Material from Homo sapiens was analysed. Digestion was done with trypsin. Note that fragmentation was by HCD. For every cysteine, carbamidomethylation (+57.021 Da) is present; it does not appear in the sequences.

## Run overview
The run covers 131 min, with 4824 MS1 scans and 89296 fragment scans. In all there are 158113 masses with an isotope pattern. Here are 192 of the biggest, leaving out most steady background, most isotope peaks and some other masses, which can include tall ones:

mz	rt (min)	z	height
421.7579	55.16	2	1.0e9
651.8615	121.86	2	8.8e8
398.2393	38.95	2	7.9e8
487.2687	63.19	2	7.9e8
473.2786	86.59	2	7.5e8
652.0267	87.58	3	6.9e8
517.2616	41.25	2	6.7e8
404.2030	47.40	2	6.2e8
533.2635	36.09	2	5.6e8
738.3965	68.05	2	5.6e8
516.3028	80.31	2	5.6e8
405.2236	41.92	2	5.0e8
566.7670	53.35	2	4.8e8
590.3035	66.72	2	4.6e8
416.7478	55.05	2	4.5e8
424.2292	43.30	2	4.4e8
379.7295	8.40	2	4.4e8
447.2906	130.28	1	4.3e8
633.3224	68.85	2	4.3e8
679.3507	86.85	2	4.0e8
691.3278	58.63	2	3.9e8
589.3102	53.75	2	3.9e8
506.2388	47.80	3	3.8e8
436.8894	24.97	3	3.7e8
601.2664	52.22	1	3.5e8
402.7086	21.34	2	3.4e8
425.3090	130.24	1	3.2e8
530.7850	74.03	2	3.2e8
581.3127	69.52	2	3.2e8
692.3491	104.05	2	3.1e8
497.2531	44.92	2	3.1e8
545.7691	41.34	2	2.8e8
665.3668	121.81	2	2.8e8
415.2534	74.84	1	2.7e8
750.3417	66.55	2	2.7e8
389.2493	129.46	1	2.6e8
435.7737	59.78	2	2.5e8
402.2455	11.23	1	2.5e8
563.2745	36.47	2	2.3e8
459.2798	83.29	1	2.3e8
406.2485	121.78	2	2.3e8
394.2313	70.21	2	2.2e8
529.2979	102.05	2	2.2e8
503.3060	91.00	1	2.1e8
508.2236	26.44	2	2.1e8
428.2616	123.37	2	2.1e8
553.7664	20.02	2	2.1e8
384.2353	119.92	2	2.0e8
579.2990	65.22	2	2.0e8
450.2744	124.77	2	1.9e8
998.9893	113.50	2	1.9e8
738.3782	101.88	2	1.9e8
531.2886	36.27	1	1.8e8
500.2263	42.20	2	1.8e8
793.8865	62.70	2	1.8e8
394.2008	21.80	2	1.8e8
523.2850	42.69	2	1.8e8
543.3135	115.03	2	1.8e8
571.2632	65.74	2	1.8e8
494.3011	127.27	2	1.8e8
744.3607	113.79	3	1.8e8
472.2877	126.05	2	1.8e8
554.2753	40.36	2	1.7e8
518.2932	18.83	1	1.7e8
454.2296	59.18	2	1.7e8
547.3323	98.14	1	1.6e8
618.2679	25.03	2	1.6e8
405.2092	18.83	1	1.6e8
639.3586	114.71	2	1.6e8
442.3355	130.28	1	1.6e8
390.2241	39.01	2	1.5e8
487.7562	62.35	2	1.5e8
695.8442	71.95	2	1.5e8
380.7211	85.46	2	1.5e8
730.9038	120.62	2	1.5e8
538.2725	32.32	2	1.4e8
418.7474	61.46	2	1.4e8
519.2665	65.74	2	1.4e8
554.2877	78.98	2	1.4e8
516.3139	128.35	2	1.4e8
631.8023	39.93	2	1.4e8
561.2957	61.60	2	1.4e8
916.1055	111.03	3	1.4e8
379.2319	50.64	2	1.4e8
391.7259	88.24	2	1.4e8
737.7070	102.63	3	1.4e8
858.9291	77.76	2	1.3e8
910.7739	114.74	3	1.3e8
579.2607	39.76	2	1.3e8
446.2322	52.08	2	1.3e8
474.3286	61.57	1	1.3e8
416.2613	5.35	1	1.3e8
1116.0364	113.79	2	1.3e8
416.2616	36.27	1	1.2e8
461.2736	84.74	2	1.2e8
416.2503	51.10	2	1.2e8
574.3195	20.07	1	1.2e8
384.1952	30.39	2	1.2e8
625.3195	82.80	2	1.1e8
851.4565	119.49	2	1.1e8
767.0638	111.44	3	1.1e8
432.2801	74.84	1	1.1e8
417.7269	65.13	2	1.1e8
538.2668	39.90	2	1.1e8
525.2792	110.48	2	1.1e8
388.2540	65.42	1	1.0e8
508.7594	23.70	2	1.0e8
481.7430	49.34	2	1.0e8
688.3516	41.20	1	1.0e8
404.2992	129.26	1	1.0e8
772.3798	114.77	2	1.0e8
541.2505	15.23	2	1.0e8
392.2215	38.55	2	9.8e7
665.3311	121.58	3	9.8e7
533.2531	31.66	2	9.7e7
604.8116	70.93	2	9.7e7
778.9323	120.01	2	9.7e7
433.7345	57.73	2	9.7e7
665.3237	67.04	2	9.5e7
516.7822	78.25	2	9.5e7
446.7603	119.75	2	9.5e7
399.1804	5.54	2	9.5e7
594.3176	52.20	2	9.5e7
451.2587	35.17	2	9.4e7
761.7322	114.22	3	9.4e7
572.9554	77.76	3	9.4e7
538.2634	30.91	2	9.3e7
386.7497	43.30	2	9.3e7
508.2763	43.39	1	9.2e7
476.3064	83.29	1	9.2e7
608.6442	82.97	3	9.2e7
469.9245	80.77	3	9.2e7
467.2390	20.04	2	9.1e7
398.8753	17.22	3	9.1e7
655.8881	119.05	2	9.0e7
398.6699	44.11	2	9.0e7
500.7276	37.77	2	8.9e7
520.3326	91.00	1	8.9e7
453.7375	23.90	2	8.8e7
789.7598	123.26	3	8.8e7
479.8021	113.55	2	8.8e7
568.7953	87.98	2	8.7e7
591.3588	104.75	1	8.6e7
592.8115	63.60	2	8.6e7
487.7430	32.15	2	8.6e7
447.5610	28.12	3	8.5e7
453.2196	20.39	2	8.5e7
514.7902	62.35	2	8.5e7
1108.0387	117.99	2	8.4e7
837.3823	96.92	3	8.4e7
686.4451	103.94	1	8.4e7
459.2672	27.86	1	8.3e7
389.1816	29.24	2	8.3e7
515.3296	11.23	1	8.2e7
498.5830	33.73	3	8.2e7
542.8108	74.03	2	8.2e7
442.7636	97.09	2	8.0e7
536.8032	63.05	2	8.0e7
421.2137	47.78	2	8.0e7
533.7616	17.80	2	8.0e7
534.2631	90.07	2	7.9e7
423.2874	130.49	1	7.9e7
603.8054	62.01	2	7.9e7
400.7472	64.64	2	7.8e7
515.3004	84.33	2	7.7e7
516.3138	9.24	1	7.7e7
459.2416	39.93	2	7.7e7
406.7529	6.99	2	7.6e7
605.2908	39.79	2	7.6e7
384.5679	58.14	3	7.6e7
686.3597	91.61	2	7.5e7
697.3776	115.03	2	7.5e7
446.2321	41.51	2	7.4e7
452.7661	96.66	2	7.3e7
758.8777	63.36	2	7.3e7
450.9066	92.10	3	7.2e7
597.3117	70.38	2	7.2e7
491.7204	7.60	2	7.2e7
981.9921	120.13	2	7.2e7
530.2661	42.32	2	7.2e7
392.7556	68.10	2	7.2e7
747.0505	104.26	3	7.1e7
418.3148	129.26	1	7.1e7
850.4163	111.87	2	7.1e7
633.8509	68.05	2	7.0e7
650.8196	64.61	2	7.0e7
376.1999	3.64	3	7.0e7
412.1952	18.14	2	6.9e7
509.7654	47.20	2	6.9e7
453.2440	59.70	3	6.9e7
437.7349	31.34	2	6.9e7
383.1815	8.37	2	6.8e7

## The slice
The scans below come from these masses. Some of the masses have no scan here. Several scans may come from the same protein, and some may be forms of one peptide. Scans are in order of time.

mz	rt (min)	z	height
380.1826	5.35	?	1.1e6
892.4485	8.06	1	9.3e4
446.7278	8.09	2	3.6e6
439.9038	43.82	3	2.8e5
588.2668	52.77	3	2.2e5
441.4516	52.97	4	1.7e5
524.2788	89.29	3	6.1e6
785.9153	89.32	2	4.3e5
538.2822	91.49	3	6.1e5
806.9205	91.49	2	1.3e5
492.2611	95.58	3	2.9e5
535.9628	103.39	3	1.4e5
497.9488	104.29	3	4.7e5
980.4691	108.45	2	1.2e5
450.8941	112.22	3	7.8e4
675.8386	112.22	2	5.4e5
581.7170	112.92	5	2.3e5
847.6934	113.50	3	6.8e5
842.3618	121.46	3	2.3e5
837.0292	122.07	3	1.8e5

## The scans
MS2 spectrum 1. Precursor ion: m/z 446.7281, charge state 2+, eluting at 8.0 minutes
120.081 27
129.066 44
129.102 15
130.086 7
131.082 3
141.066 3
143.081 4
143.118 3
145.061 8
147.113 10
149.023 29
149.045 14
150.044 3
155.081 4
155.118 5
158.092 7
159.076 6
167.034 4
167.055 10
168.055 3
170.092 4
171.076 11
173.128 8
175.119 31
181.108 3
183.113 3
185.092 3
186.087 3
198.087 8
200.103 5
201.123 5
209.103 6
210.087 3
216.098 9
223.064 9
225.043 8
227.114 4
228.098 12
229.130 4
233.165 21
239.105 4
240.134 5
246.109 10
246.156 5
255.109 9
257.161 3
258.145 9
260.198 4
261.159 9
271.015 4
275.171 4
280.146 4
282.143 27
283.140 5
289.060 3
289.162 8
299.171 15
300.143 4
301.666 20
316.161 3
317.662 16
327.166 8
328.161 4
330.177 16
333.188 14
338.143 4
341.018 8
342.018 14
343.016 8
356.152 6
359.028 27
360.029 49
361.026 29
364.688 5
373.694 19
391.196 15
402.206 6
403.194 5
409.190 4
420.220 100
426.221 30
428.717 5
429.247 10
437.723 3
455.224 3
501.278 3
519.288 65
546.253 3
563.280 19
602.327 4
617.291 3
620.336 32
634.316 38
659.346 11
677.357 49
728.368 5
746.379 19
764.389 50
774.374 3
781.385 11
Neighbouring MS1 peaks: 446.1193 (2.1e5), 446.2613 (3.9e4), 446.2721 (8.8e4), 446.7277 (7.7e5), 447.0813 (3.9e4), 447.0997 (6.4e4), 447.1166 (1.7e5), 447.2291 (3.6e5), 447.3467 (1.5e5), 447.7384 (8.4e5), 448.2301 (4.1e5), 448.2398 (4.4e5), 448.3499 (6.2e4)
Candidate sequences: {"GASGTVSSAR": "confident"}
Protein: Receptor-interacting serine/threonine-protein kinase 2 (RIPK2, O43353)
Fragment assignments:
  129.066 b2
  131.082 internal AS-CO
  141.066 internal AS-H2O
  145.061 internal SG
  158.092 y1-NH3
  159.076 internal AS
  173.128 internal TV-CO
  175.119 y1
  183.113 internal TV-H2O
  198.087 b3-H2O
  201.123 internal TV
  216.098 b3
  228.098 internal SGT-H2O
  229.130 y2-NH3
  240.134 internal GTV-H2O
  246.109 internal SGT
  246.156 y2
  255.109 b4-H2O
  258.145 internal GTV
  301.666 y6-H2O²⁺
  316.161 y3-NH3
  330.177 y7-H2O²⁺
  333.188 y3
  356.152 b5-H2O
  373.694 y8-H2O²⁺
  402.206 y4-H2O
  403.194 y4-NH3
  420.220 y4
  437.723 precursor-H2O²⁺
  455.224 b6-H2O
  501.278 y5-H2O
  519.288 y5
  602.327 y6-H2O
  620.336 y6
  659.346 y7-H2O
  677.357 y7
  746.379 y8-H2O
  764.389 y8

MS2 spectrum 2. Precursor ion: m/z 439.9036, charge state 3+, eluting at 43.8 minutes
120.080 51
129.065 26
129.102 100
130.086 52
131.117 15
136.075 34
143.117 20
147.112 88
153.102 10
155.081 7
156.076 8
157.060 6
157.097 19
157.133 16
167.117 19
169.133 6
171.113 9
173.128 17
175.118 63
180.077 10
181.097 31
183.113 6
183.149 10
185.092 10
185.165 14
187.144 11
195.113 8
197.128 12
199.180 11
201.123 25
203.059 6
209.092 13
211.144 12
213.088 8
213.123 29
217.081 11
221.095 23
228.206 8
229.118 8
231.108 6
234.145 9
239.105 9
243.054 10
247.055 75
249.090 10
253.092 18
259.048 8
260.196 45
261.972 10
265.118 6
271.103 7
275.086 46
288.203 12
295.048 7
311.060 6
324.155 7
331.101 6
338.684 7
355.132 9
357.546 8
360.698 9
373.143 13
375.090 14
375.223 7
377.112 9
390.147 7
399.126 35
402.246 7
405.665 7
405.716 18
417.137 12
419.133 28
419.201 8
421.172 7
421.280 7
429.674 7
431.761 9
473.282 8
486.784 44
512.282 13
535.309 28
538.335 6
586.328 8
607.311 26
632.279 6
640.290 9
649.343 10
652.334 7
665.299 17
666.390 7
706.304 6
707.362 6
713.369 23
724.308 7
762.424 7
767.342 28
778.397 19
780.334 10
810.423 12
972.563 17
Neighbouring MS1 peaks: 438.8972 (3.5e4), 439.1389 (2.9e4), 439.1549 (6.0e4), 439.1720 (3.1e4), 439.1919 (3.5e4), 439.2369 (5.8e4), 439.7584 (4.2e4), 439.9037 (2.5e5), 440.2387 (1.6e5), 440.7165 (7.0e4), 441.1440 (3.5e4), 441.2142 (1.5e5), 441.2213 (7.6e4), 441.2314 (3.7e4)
Candidate sequences: {"M[+15.9949]TPPLLHHDLK": "confident"}
Protein: Receptor-interacting serine/threonine-protein kinase 2 (RIPK2, O43353)
Fragment assignments:
  129.102 y1-H2O
  130.086 y1-NH3
  147.112 y1
  185.092 b2-CH4SO
  221.095 a2
  249.090 b2
  260.196 y2
  375.223 y3
  421.280 internal PPLL
  486.784 y8²⁺
  512.282 y4
  535.309 y9²⁺
  649.343 y5
  713.369 internal PLLHHD
  762.424 y6
  972.563 y8

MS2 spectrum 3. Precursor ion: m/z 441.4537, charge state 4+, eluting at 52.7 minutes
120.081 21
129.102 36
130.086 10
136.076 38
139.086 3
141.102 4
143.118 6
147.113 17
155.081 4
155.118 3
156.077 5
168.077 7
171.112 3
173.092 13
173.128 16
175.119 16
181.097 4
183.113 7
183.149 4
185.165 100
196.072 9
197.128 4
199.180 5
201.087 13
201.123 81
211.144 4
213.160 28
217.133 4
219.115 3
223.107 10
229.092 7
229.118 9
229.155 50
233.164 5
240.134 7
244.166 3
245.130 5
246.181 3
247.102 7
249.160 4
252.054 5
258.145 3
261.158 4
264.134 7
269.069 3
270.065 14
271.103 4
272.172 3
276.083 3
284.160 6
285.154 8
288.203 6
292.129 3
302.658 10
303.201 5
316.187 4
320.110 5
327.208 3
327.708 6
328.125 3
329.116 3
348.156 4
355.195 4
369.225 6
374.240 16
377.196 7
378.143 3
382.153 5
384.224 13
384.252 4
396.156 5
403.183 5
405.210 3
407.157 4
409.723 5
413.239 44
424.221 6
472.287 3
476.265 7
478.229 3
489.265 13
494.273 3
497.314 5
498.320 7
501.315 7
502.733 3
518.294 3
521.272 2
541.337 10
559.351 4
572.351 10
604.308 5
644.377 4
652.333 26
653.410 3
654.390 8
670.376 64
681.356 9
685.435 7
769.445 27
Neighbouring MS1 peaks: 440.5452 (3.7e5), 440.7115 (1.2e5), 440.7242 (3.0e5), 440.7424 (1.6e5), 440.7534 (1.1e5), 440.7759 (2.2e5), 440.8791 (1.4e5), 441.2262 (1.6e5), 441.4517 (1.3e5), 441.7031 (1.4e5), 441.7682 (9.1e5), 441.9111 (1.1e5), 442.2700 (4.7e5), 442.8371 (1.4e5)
Candidate sequences: {"SYEEHIPYTHMNGGK": "possible"}
Protein: Insulin receptor (INSR, P06213), if the peptide is right
Fragment assignments:
  129.102 y1-H2O
  130.086 y1-NH3
  136.076 imm(Y)
  147.113 y1
  223.107 a2
  261.158 y3
  502.733 y9²⁺

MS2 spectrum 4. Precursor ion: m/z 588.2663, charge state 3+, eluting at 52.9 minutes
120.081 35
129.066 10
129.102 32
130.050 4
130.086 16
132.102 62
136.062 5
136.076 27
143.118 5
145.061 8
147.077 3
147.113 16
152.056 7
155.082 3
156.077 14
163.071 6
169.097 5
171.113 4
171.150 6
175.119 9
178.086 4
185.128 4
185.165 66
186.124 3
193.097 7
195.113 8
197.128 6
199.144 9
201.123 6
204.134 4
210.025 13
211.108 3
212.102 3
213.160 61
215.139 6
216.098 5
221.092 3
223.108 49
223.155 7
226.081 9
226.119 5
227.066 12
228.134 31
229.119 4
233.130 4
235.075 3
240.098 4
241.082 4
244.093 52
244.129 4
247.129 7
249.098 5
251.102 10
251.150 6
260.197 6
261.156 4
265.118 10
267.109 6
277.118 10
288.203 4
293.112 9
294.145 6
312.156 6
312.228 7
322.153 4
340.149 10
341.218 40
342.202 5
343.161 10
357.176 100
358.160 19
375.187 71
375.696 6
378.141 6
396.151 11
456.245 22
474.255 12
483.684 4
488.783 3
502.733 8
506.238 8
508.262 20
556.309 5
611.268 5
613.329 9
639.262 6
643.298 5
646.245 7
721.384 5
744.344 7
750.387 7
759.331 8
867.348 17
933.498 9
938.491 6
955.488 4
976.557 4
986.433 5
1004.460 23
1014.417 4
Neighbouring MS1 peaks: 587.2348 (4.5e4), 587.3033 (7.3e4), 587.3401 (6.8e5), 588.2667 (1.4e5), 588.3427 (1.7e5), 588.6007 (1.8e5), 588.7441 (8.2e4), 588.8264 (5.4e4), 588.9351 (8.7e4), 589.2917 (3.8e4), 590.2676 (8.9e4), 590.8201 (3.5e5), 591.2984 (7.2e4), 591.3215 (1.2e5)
Candidate sequences: {"SYEEHIPYTHMNGGK": "confident"}
Protein: Insulin receptor (INSR, P06213)
Fragment assignments:
  129.102 y1-H2O
  130.086 y1-NH3
  136.076 imm(Y)
  147.113 y1
  186.124 y2-H2O
  204.134 y2
  223.108 a2
  244.129 y3-NH3
  251.102 b2
  261.156 y3
  322.153 y6²⁺
  502.733 y9²⁺
  506.238 y5
  643.298 y6
  646.245 b5
  744.344 y7
  759.331 b6
  1004.460 y9

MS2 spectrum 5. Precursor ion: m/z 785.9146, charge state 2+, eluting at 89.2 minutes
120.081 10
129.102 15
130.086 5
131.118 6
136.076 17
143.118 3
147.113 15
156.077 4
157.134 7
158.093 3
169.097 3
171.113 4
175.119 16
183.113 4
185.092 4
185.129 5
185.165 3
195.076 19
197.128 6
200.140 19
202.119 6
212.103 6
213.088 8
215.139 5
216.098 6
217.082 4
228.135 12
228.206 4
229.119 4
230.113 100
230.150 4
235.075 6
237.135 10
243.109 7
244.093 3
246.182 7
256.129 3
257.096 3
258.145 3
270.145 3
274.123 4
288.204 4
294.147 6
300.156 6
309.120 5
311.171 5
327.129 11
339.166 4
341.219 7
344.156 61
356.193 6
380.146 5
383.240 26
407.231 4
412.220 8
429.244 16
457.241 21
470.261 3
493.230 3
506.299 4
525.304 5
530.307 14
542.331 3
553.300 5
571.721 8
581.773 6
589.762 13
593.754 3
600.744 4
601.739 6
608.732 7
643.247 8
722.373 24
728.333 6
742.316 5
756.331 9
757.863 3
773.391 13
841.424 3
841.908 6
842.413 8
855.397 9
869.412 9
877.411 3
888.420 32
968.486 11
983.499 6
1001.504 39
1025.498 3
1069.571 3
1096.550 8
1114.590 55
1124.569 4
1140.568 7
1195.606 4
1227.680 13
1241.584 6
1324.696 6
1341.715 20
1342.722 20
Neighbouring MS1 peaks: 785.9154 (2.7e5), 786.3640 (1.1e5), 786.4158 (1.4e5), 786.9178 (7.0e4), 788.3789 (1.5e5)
Candidate sequences: {"TQNILLDNEFHVK": "confident"}
Protein: Receptor-interacting serine/threonine-protein kinase 2 (RIPK2, O43353)
Fragment assignments:
  120.081 imm(F)
  129.102 y1-H2O
  130.086 y1-NH3
  147.113 y1
  200.140 internal NI-CO
  202.119 a2
  212.103 b2-H2O
  213.088 b2-NH3
  216.098 internal NE-CO
  228.135 internal NI
  229.119 internal LD
  230.113 b2
  237.135 internal HV
  243.109 internal QN
  244.093 internal NE
  246.182 y2
  327.129 b3-NH3
  341.219 internal NIL
  344.156 b3
  356.193 internal QNI
  383.240 y3
  429.244 a4
  457.241 b4
  530.307 y4
  553.300 b5-NH3
  773.391 y6
  888.420 y7
  983.499 y8-H2O
  1001.504 y8
  1114.590 y9
  1227.680 y10
  1324.696 y11-NH3
  1341.715 y11
  1342.722 y11 M+1

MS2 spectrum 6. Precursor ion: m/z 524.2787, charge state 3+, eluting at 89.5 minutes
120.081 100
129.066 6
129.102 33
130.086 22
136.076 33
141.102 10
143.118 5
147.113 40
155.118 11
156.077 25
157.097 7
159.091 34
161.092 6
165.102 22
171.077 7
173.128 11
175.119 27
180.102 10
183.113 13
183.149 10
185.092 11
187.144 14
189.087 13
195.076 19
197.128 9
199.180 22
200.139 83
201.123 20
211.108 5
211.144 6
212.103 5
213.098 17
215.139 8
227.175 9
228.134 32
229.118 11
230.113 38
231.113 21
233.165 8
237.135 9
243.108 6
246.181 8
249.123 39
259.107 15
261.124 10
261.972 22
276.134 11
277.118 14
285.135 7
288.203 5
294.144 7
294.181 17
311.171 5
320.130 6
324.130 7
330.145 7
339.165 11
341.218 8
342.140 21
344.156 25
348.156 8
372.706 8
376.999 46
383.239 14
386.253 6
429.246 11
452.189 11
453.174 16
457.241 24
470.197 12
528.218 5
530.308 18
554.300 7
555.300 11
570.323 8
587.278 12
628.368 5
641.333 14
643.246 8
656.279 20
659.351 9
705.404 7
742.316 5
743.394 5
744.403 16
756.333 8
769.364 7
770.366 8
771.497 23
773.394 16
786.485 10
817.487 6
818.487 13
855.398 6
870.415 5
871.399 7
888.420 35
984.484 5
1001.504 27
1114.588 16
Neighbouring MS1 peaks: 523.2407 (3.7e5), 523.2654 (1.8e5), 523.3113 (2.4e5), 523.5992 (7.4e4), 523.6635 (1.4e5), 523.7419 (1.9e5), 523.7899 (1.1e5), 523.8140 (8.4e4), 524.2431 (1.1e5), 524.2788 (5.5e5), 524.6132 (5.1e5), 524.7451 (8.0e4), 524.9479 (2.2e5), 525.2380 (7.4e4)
Same neutral mass as scan 5, in a different charge state and at about the same time. Recurring here: that scan's y1, y2, y3, y4, y6, y7, y8 and y9.
Candidate sequences: {"TQNILLDNEFHVK": "confident"}
Protein: Receptor-interacting serine/threonine-protein kinase 2 (RIPK2, O43353)
Fragment assignments:
  120.081 imm(F)
  129.102 y1-H2O
  130.086 y1-NH3
  147.113 y1
  212.103 b2-H2O
  230.113 b2
  246.181 y2
  341.218 internal NIL
  344.156 b3
  383.239 y3
  429.246 a4
  457.241 b4
  528.218 internal NEFH
  530.308 y4
  570.323 b5
  659.351 y5
  773.394 y6
  870.415 y7-H2O
  871.399 y7-NH3
  888.420 y7
  984.484 y8-NH3
  1001.504 y8
  1114.588 y9

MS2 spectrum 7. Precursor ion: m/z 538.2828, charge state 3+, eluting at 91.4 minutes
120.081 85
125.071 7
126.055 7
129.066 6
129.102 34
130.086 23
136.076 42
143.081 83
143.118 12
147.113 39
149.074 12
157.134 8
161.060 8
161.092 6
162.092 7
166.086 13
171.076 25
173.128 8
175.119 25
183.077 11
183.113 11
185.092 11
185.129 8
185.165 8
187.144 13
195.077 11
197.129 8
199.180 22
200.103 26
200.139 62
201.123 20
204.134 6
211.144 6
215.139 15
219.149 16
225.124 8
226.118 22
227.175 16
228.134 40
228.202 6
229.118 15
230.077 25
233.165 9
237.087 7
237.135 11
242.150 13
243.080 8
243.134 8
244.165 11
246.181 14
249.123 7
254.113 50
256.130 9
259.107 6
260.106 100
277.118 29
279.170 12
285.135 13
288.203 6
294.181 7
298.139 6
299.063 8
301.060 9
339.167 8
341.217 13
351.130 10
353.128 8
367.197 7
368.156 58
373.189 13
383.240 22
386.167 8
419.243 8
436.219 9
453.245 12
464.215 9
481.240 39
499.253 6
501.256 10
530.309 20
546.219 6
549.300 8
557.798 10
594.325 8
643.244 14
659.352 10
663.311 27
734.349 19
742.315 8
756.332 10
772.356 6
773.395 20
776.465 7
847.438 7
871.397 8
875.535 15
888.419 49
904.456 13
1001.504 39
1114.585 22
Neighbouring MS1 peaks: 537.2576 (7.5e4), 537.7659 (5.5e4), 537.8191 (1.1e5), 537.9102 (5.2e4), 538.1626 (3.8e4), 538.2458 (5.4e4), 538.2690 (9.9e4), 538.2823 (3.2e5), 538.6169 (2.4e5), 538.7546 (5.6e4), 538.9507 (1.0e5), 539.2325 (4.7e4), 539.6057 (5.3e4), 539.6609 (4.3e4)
Against scan 5, this peptide measures about 42.01 Da heavier. Shared peaks include scan 5's y1, y2, y3, y4, y6, y7, y8 and y9. Shifted by that mass: that scan's b3 to 386.167, b4 to 499.253.
Candidate sequences: {"[+42.0106]-TQNILLDNEFHVK": "probable"}
Protein: Receptor-interacting serine/threonine-protein kinase 2 (RIPK2, O43353)
Fragment assignments:
  120.081 imm(F)
  129.102 y1-H2O
  130.086 y1-NH3
  147.113 y1
  246.181 y2
  254.113 b2-H2O
  341.217 internal NIL
  368.156 b3-H2O
  383.240 y3
  386.167 b3
  481.240 b4-H2O
  499.253 b4
  501.256 y8²⁺
  530.309 y4
  557.798 y9²⁺
  594.325 b5-H2O
  659.352 y5
  773.395 y6
  871.397 y7-NH3
  888.419 y7
  1001.504 y8
  1114.585 y9

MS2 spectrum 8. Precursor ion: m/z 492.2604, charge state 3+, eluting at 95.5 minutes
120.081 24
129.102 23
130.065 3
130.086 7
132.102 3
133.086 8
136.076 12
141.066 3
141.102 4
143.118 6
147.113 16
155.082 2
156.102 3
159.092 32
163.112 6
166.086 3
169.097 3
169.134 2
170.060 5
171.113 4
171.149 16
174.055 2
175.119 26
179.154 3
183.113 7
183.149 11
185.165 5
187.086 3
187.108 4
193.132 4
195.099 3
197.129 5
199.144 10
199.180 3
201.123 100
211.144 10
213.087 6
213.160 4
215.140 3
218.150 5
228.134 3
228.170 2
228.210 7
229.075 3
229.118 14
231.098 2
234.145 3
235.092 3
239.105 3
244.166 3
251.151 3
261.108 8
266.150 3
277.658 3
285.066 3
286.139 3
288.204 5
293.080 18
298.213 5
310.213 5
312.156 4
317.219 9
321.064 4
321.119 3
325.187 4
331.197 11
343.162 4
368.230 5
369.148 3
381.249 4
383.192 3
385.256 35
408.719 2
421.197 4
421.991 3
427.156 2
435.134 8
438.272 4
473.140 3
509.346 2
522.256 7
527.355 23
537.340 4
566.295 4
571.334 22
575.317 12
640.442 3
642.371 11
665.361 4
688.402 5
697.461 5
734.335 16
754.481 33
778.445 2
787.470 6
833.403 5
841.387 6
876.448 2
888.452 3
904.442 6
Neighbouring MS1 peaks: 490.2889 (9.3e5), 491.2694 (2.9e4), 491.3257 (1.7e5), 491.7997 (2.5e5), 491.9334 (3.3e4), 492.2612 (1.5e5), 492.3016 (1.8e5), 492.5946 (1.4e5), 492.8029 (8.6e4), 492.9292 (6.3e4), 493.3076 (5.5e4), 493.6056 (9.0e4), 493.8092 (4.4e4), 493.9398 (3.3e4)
Candidate sequences: {"KTEYPDVAWPLR": "confident"}
Protein: Receptor-interacting serine/threonine-protein kinase 2 (RIPK2, O43353)
Fragment assignments:
  136.076 imm(Y)
  159.092 imm(W)
  175.119 y1
  193.132 y3²⁺
  277.658 y4-NH3²⁺
  288.204 y2
  312.156 internal PDV
  331.197 a3
  368.230 y3-NH3
  383.192 internal PDVA
  385.256 y3
  522.256 b4
  571.334 y4
  642.371 y5
  734.335 b6
  833.403 b7
  876.448 a8
  904.442 b8
Probable second peptide in the scan: DLGGLPIVAK [z=2] - y1 147.113, y2 218.150, b2 229.118, b3 286.139, y3 317.219, b4 343.162, y5 527.355, y6 640.442, y7 697.461, y8 754.481

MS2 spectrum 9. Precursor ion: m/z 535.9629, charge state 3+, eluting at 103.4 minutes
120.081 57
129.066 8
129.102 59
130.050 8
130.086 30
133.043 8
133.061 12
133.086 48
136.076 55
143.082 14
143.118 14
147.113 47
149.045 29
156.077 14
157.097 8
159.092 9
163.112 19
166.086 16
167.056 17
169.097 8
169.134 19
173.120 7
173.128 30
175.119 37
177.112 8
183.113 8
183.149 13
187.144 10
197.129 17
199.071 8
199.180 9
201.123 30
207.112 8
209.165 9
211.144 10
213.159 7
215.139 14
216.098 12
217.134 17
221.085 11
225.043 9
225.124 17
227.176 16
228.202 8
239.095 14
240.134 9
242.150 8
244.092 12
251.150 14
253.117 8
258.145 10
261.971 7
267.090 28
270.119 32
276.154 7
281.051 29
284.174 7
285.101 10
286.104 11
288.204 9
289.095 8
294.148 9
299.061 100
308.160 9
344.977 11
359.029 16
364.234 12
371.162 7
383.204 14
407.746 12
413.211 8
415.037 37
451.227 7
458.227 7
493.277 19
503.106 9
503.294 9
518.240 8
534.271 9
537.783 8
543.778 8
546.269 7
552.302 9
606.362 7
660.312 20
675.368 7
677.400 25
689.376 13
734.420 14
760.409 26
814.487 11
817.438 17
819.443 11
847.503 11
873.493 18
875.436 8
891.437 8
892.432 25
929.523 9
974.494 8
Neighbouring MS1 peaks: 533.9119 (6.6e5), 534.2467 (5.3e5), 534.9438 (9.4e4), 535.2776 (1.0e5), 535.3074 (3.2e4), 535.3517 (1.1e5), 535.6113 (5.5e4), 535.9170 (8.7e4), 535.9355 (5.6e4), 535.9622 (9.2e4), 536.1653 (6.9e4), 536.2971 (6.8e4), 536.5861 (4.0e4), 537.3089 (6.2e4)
Candidate sequences: {"ILHEIALGVNYLHN": "confident"}
Protein: Receptor-interacting serine/threonine-protein kinase 2 (RIPK2, O43353)
Fragment assignments:
  133.061 y1
  136.076 imm(Y)
  199.180 a2
  209.165 b2-H2O
  227.176 b2
  270.119 y2
  364.234 b3
  383.204 y3
  493.277 b4
  546.269 y4
  606.362 b5
  660.312 y5
  677.400 b6
  847.503 b8

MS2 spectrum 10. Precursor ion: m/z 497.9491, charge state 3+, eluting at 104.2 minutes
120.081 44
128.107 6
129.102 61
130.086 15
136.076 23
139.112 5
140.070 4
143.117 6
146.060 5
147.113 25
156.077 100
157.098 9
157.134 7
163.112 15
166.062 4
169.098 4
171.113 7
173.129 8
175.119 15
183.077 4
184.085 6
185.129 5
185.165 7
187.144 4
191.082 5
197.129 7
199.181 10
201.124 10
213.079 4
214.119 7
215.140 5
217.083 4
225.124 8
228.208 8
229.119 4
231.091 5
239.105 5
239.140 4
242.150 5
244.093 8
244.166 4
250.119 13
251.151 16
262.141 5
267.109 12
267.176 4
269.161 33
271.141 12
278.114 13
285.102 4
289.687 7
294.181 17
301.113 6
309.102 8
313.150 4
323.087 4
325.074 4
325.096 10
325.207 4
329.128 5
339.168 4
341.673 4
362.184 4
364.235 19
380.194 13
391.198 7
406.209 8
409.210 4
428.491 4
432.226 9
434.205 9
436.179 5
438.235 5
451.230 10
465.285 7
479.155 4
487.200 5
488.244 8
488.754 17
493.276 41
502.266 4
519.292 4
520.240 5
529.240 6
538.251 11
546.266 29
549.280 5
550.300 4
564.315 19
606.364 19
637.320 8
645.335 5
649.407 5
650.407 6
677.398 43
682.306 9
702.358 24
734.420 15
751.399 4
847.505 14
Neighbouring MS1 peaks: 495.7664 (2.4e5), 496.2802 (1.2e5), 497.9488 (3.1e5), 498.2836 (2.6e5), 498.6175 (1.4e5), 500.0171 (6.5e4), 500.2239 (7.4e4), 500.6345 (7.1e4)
Relative to scan 9, this peptide measures about 114.04 Da lighter. Recurring here: that scan's b3, b4, b5, b6 and b8. Shifted by that mass: that scan's y2 to 156.077 (y1 here), y3 to 269.161 (y2 here), y4 to 432.226 (y3 here), y5 to 546.266 (y4 here).
Candidate sequences: {"ILHEIALGVNYLH": "confident"}
Protein: Receptor-interacting serine/threonine-protein kinase 2 (RIPK2, O43353)
Fragment assignments:
  136.076 imm(Y)
  156.077 y1
  199.181 a2
  242.150 internal ALG
  251.151 y2-H2O
  269.161 y2
  271.141 internal GVN
  362.184 internal LHE-H2O
  364.235 b3
  380.194 internal LHE
  391.198 internal NYL
  432.226 y3
  434.205 internal GVNY
  451.230 internal HEIA
  465.285 a4
  493.276 b4
  529.240 y4-NH3
  546.266 y4
  606.364 b5
  645.335 y5
  649.407 a6
  677.398 b6
  702.358 y6
  847.505 b8

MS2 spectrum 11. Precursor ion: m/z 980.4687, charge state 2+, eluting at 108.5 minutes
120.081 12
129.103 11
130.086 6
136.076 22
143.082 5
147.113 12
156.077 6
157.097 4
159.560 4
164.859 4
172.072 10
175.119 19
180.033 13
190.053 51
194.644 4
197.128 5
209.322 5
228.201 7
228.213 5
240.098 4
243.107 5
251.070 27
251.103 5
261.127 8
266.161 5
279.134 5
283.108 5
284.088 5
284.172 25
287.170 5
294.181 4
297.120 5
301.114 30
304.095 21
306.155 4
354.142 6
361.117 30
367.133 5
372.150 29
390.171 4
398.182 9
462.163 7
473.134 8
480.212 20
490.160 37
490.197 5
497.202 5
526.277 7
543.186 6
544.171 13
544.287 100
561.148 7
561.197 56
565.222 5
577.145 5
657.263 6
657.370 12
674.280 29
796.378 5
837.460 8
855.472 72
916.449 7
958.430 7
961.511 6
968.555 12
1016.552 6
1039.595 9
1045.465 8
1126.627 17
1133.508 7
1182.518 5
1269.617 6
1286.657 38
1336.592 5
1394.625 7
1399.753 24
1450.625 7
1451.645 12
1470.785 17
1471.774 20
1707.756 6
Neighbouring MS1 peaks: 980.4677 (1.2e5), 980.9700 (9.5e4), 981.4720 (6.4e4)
Candidate sequences: {"[+42.0106]-M[+15.9949]NGEAICSALPTIPYHK": "confident"}
Protein: Receptor-interacting serine/threonine-protein kinase 2 (RIPK2, O43353)
Fragment assignments:
  129.103 y1-H2O
  130.086 y1-NH3
  136.076 imm(Y)
  147.113 y1
  172.072 internal NG
  190.053 b1
  240.098 b2-CH4SO
  266.161 y2-H2O
  284.172 y2
  297.120 b3-CH4SO
  301.114 internal NGE
  304.095 b2
  361.117 b3
  372.150 internal NGEA
  398.182 internal PYH
  462.163 a4
  473.134 b4-NH3
  490.160 b4
  497.202 b5-CH4SO
  526.277 y4-H2O
  543.186 b5-H2O
  544.171 b5-NH3
  544.287 y4
  561.197 b5
  657.370 y5
  674.280 b6
  837.460 y7-H2O
  855.472 y7
  968.555 y8
  1039.595 y9
  1126.627 y10
  1286.657 y11
  1470.785 y13

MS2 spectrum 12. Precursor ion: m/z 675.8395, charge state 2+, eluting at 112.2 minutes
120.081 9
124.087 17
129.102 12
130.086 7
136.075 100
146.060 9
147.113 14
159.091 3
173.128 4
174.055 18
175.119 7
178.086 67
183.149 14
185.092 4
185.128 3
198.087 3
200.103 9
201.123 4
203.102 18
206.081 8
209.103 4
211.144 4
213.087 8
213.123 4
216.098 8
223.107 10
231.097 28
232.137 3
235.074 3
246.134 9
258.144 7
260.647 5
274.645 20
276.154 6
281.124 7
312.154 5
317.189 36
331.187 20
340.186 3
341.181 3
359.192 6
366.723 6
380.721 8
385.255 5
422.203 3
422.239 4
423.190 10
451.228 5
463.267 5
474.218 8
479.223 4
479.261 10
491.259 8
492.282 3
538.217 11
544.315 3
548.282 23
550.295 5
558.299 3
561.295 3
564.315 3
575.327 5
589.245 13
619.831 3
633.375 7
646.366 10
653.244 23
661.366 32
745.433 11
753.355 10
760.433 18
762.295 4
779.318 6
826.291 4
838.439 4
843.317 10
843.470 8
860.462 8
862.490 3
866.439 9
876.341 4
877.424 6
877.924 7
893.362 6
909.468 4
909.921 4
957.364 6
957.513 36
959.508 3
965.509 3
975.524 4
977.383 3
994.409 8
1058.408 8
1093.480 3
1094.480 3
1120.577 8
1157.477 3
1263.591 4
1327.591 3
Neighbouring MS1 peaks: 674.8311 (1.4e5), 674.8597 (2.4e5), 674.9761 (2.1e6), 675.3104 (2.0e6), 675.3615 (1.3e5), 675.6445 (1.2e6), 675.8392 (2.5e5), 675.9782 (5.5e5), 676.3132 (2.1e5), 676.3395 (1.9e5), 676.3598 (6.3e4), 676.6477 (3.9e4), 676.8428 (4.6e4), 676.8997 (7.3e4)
Candidate sequences: {"TEYPDVAW[+3.9949]PLR": "probable"}
Protein: Receptor-interacting serine/threonine-protein kinase 2 (RIPK2, O43353)
Fragment assignments:
  136.075 imm(Y)
  159.091 imm(W)
  175.119 y1
  203.102 a2
  213.087 b2-H2O
  231.097 b2
  312.154 internal PDV
  385.255 y3
  479.261 y8²⁺
  558.299 y4-NH3
  575.327 y4
  646.366 y5
  745.433 y6
  860.462 y7
  957.513 y8
  1120.577 y9

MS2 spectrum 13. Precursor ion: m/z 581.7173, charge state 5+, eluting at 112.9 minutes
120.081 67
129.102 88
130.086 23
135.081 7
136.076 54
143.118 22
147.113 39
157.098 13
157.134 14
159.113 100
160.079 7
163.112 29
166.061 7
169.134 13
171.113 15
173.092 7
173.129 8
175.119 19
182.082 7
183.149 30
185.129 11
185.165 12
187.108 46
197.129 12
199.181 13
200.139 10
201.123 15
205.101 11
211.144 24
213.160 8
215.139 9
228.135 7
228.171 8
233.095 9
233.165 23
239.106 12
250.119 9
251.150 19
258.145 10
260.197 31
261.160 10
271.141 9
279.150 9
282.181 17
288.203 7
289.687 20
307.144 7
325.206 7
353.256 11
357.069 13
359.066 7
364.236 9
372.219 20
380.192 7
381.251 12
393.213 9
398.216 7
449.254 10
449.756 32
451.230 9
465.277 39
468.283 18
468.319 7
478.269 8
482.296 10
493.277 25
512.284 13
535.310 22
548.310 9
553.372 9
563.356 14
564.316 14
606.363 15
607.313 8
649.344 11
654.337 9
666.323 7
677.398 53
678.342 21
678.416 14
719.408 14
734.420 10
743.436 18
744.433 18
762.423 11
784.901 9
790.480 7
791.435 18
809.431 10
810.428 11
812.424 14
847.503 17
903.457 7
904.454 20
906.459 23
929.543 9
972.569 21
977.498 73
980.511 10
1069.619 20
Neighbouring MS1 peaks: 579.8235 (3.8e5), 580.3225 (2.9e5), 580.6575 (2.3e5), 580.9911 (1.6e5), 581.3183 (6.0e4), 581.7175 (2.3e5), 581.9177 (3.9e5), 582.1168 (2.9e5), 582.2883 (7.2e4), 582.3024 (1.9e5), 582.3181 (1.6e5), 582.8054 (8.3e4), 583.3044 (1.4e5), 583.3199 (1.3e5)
Compared with scan 2, this peptide measures about 1586.86 Da heavier. Shared peaks include scan 2's y1, y2, y4, y5, y6, y8 and y9²⁺.
Candidate sequences: {"ILHEIALGVNYLHNM[+15.9949]TPPLLHHDLK": "confident"}
Protein: Receptor-interacting serine/threonine-protein kinase 2 (RIPK2, O43353)
Fragment assignments:
  129.102 y1-H2O
  130.086 y1-NH3
  136.076 imm(Y)
  147.113 y1
  199.181 a2
  260.197 y2
  271.141 internal GVN
  364.236 b3
  380.192 internal LHE
  451.230 internal HEIA
  478.269 y8-NH3²⁺
  493.277 b4
  512.284 y4
  535.310 y9²⁺
  606.363 b5
  649.344 y5
  677.398 b6
  762.423 y6
  784.901 y13²⁺
  790.480 b7
  847.503 b8
  972.569 y8
  1069.619 y9

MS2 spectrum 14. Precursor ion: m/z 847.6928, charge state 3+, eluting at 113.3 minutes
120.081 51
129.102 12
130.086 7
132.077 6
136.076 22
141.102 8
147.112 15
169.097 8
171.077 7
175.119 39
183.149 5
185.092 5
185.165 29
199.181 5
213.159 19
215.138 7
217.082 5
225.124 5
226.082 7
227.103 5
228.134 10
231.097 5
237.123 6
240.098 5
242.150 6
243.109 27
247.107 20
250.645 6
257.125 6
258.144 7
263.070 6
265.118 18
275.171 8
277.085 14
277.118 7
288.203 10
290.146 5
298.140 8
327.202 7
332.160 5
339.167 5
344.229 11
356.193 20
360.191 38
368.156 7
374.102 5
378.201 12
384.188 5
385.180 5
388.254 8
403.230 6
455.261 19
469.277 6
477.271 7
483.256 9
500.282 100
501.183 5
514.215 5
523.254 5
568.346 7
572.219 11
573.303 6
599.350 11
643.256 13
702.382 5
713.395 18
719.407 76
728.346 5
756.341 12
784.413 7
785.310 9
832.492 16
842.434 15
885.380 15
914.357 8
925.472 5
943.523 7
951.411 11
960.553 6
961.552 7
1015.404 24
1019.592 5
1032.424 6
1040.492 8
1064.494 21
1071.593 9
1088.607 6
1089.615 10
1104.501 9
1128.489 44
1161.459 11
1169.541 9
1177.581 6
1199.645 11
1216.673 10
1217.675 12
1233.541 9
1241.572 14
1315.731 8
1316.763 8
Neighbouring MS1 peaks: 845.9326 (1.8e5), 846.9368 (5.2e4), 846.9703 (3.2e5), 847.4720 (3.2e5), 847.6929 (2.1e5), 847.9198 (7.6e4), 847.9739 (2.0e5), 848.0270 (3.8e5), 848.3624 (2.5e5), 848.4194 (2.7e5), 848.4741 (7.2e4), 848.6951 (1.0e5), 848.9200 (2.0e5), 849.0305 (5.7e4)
Candidate sequences: {"APESEELEM[+15.9949]EFEDM[+15.9949]ENVPLDR": "confident"}
Protein: Insulin receptor (INSR, P06213)
Fragment assignments:
  120.081 imm(F)
  141.102 a2
  169.097 b2
  175.119 y1
  250.645 y4²⁺
  290.146 y2
  298.140 b3
  403.230 y3
  483.256 y4-NH3
  500.282 y4
  514.215 b5
  572.219 internal PESEE
  599.350 y5
  643.256 b6
  713.395 y6
  728.346 a7
  756.341 b7
  842.434 y7
  885.380 b8
  925.472 y8-CH4SO
  1032.424 b9
  1104.501 y9
  1161.459 b10
  1169.541 y10-CH4SO
  1233.541 y10
Probable second peptide in the scan: YTIVQQQIPSFLQK [z=2] - y1 147.112, b2 265.118, y2 275.171, b3 378.201, y3 388.254, b4 477.271, y6 719.407, y7 832.492, y8 960.553, y9 1088.607, y10 1216.673, y11 1315.731

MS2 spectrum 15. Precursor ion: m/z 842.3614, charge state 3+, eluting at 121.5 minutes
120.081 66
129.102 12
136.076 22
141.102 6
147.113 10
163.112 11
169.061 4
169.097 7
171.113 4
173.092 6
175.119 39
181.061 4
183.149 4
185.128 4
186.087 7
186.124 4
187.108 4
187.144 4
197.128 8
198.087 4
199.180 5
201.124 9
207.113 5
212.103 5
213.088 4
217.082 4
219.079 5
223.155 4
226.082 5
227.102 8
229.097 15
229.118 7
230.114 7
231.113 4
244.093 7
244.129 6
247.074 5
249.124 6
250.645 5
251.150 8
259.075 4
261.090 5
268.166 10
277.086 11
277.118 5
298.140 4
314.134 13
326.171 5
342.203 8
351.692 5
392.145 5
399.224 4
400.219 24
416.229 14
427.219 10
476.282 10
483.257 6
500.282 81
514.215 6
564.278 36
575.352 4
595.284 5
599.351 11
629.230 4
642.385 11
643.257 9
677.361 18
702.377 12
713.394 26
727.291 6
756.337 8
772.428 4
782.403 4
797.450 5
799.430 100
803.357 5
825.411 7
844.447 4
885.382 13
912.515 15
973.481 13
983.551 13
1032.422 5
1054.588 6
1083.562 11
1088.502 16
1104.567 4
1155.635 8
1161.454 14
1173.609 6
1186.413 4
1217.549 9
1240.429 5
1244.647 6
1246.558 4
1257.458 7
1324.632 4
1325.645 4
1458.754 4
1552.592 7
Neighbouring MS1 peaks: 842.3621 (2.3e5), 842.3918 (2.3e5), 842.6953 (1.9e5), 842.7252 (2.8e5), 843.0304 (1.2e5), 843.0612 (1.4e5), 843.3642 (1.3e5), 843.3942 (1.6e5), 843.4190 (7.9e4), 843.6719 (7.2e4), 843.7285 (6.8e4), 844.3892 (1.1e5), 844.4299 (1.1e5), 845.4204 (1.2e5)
Against scan 14, this peptide measures about 15.99 Da lighter. Shared peaks include scan 14's b8, b9, b10, y1, y4, y4²⁺, y5 and y6. Moved by the same mass: that scan's y9 to 1088.502, y10 to 1217.549.
Candidate sequences: {"APESEELEM[+15.9949]EFEDMENVPLDR": "confident"}
Protein: Insulin receptor (INSR, P06213)
Fragment assignments:
  120.081 imm(F)
  141.102 a2
  169.097 b2
  175.119 y1
  250.645 y4²⁺
  298.140 b3
  314.134 internal PES
  326.171 internal PLD
  392.145 internal FED
  483.257 y4-NH3
  500.282 y4
  514.215 b5
  599.351 y5
  643.257 b6
  713.394 y6
  756.337 b7
  825.411 y7-NH3
  885.382 b8
  973.481 y8
  1032.422 b9
  1088.502 y9
  1161.454 b10
  1217.549 y10
  1552.592 b13

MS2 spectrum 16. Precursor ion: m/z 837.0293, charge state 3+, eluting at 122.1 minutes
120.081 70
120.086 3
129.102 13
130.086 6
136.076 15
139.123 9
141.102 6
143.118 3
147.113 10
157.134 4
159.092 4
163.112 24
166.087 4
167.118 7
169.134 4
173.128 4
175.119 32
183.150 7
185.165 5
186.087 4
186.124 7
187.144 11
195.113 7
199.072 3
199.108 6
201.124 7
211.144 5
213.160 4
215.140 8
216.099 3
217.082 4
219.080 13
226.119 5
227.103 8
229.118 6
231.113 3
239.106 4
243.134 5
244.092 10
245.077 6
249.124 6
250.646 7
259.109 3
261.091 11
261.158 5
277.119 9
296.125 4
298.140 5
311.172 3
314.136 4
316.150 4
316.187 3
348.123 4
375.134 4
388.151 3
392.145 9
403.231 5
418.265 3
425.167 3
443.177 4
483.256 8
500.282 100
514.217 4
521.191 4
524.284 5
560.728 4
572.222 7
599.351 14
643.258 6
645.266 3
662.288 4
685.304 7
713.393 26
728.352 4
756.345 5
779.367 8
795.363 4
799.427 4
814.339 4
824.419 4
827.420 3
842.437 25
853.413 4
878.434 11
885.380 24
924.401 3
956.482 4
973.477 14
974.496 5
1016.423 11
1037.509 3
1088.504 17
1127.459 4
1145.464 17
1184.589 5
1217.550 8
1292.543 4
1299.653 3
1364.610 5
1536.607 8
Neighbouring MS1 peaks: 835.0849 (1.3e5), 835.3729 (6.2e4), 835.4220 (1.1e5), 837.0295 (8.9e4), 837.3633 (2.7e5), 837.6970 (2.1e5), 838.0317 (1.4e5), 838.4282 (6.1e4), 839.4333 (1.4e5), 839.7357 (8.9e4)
Against scan 15, this peptide measures about 16.00 Da lighter. Recurring here: scan 15's y1, y4, y4²⁺, y5, y6, y8, y9 and y10. Shifted by that mass: scan 15's b9 to 1016.423, b10 to 1145.464, b13 to 1536.607.
Candidate sequences: {"APESEELEMEFEDMENVPLDR": "confident"}
Protein: Insulin receptor (INSR, P06213)
Fragment assignments:
  120.081 imm(F)
  141.102 a2
  175.119 y1
  183.150 internal PL-CO
  199.072 internal ES-H2O
  199.108 internal PE-CO
  201.124 internal LD-CO
  211.144 internal PL
  215.140 internal EL-CO
  216.099 internal EN-CO
  217.082 internal ES
  227.103 internal PE
  229.118 internal LD
  243.134 internal EL
  244.092 internal EN
  245.077 internal ED
  249.124 internal EF-CO
  250.646 y4²⁺
  259.109 internal EF-H2O
  261.091 internal EM
  277.119 internal EF
  296.125 internal PES-H2O
  298.140 b3
  311.172 internal NVP
  314.136 internal PES
  375.134 internal MEN
  392.145 internal FED
  403.231 y3
  443.177 internal PESE
  483.256 y4-NH3
  500.282 y4
  514.217 b5
  521.191 internal EFED
  572.222 internal PESEE
  599.351 y5
  643.258 b6
  685.304 internal PESEEL
  713.393 y6
  756.345 b7
  824.419 y7-H2O
  842.437 y7
  885.380 b8
  973.477 y8
  1016.423 b9
  1088.504 y9
  1127.459 b10-H2O
  1145.464 b10
  1217.550 y10
  1292.543 b11
  1364.610 y11
  1536.607 b13

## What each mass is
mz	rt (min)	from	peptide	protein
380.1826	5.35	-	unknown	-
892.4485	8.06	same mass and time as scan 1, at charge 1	GASGTVSSAR	RIPK2
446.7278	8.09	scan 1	GASGTVSSAR	RIPK2
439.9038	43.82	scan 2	M[+15.9949]TPPLLHHDLK	RIPK2
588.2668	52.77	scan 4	SYEEHIPYTHMNGGK	INSR
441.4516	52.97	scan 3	SYEEHIPYTHMNGGK (only a guess)	INSR, if the peptide is right
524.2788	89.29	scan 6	TQNILLDNEFHVK	RIPK2
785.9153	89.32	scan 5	TQNILLDNEFHVK	RIPK2
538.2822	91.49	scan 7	[+42.0106]-TQNILLDNEFHVK	RIPK2
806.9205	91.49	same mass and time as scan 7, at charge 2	[+42.0106]-TQNILLDNEFHVK	RIPK2
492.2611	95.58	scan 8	KTEYPDVAWPLR	RIPK2
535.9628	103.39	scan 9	ILHEIALGVNYLHN	RIPK2
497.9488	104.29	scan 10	ILHEIALGVNYLH	RIPK2
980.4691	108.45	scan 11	[+42.0106]-M[+15.9949]NGEAICSALPTIPYHK	RIPK2
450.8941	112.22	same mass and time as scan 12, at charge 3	TEYPDVAW[+3.9949]PLR	RIPK2
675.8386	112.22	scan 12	TEYPDVAW[+3.9949]PLR	RIPK2
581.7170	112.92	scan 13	ILHEIALGVNYLHNM[+15.9949]TPPLLHHDLK	RIPK2
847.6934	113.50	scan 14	APESEELEM[+15.9949]EFEDM[+15.9949]ENVPLDR	INSR
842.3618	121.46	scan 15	APESEELEM[+15.9949]EFEDMENVPLDR	INSR
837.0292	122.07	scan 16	APESEELEMEFEDMENVPLDR	INSR

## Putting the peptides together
- Scans 1, 2, 5, 6, 7, 8, 9, 10, 11, 12 and 13: 9 peptides of Receptor-interacting serine/threonine-protein kinase 2 (RIPK2, O43353). These scans cover residues 1-17, 27-36, 110-121 and 124-161 of its 540 residues.
- Scans 4, 14, 15 and 16: 2 peptides of Insulin receptor (INSR, P06213). These scans cover residues 1311-1331 and 1354-1368 of its 1382 residues. Scan 3 may belong here too.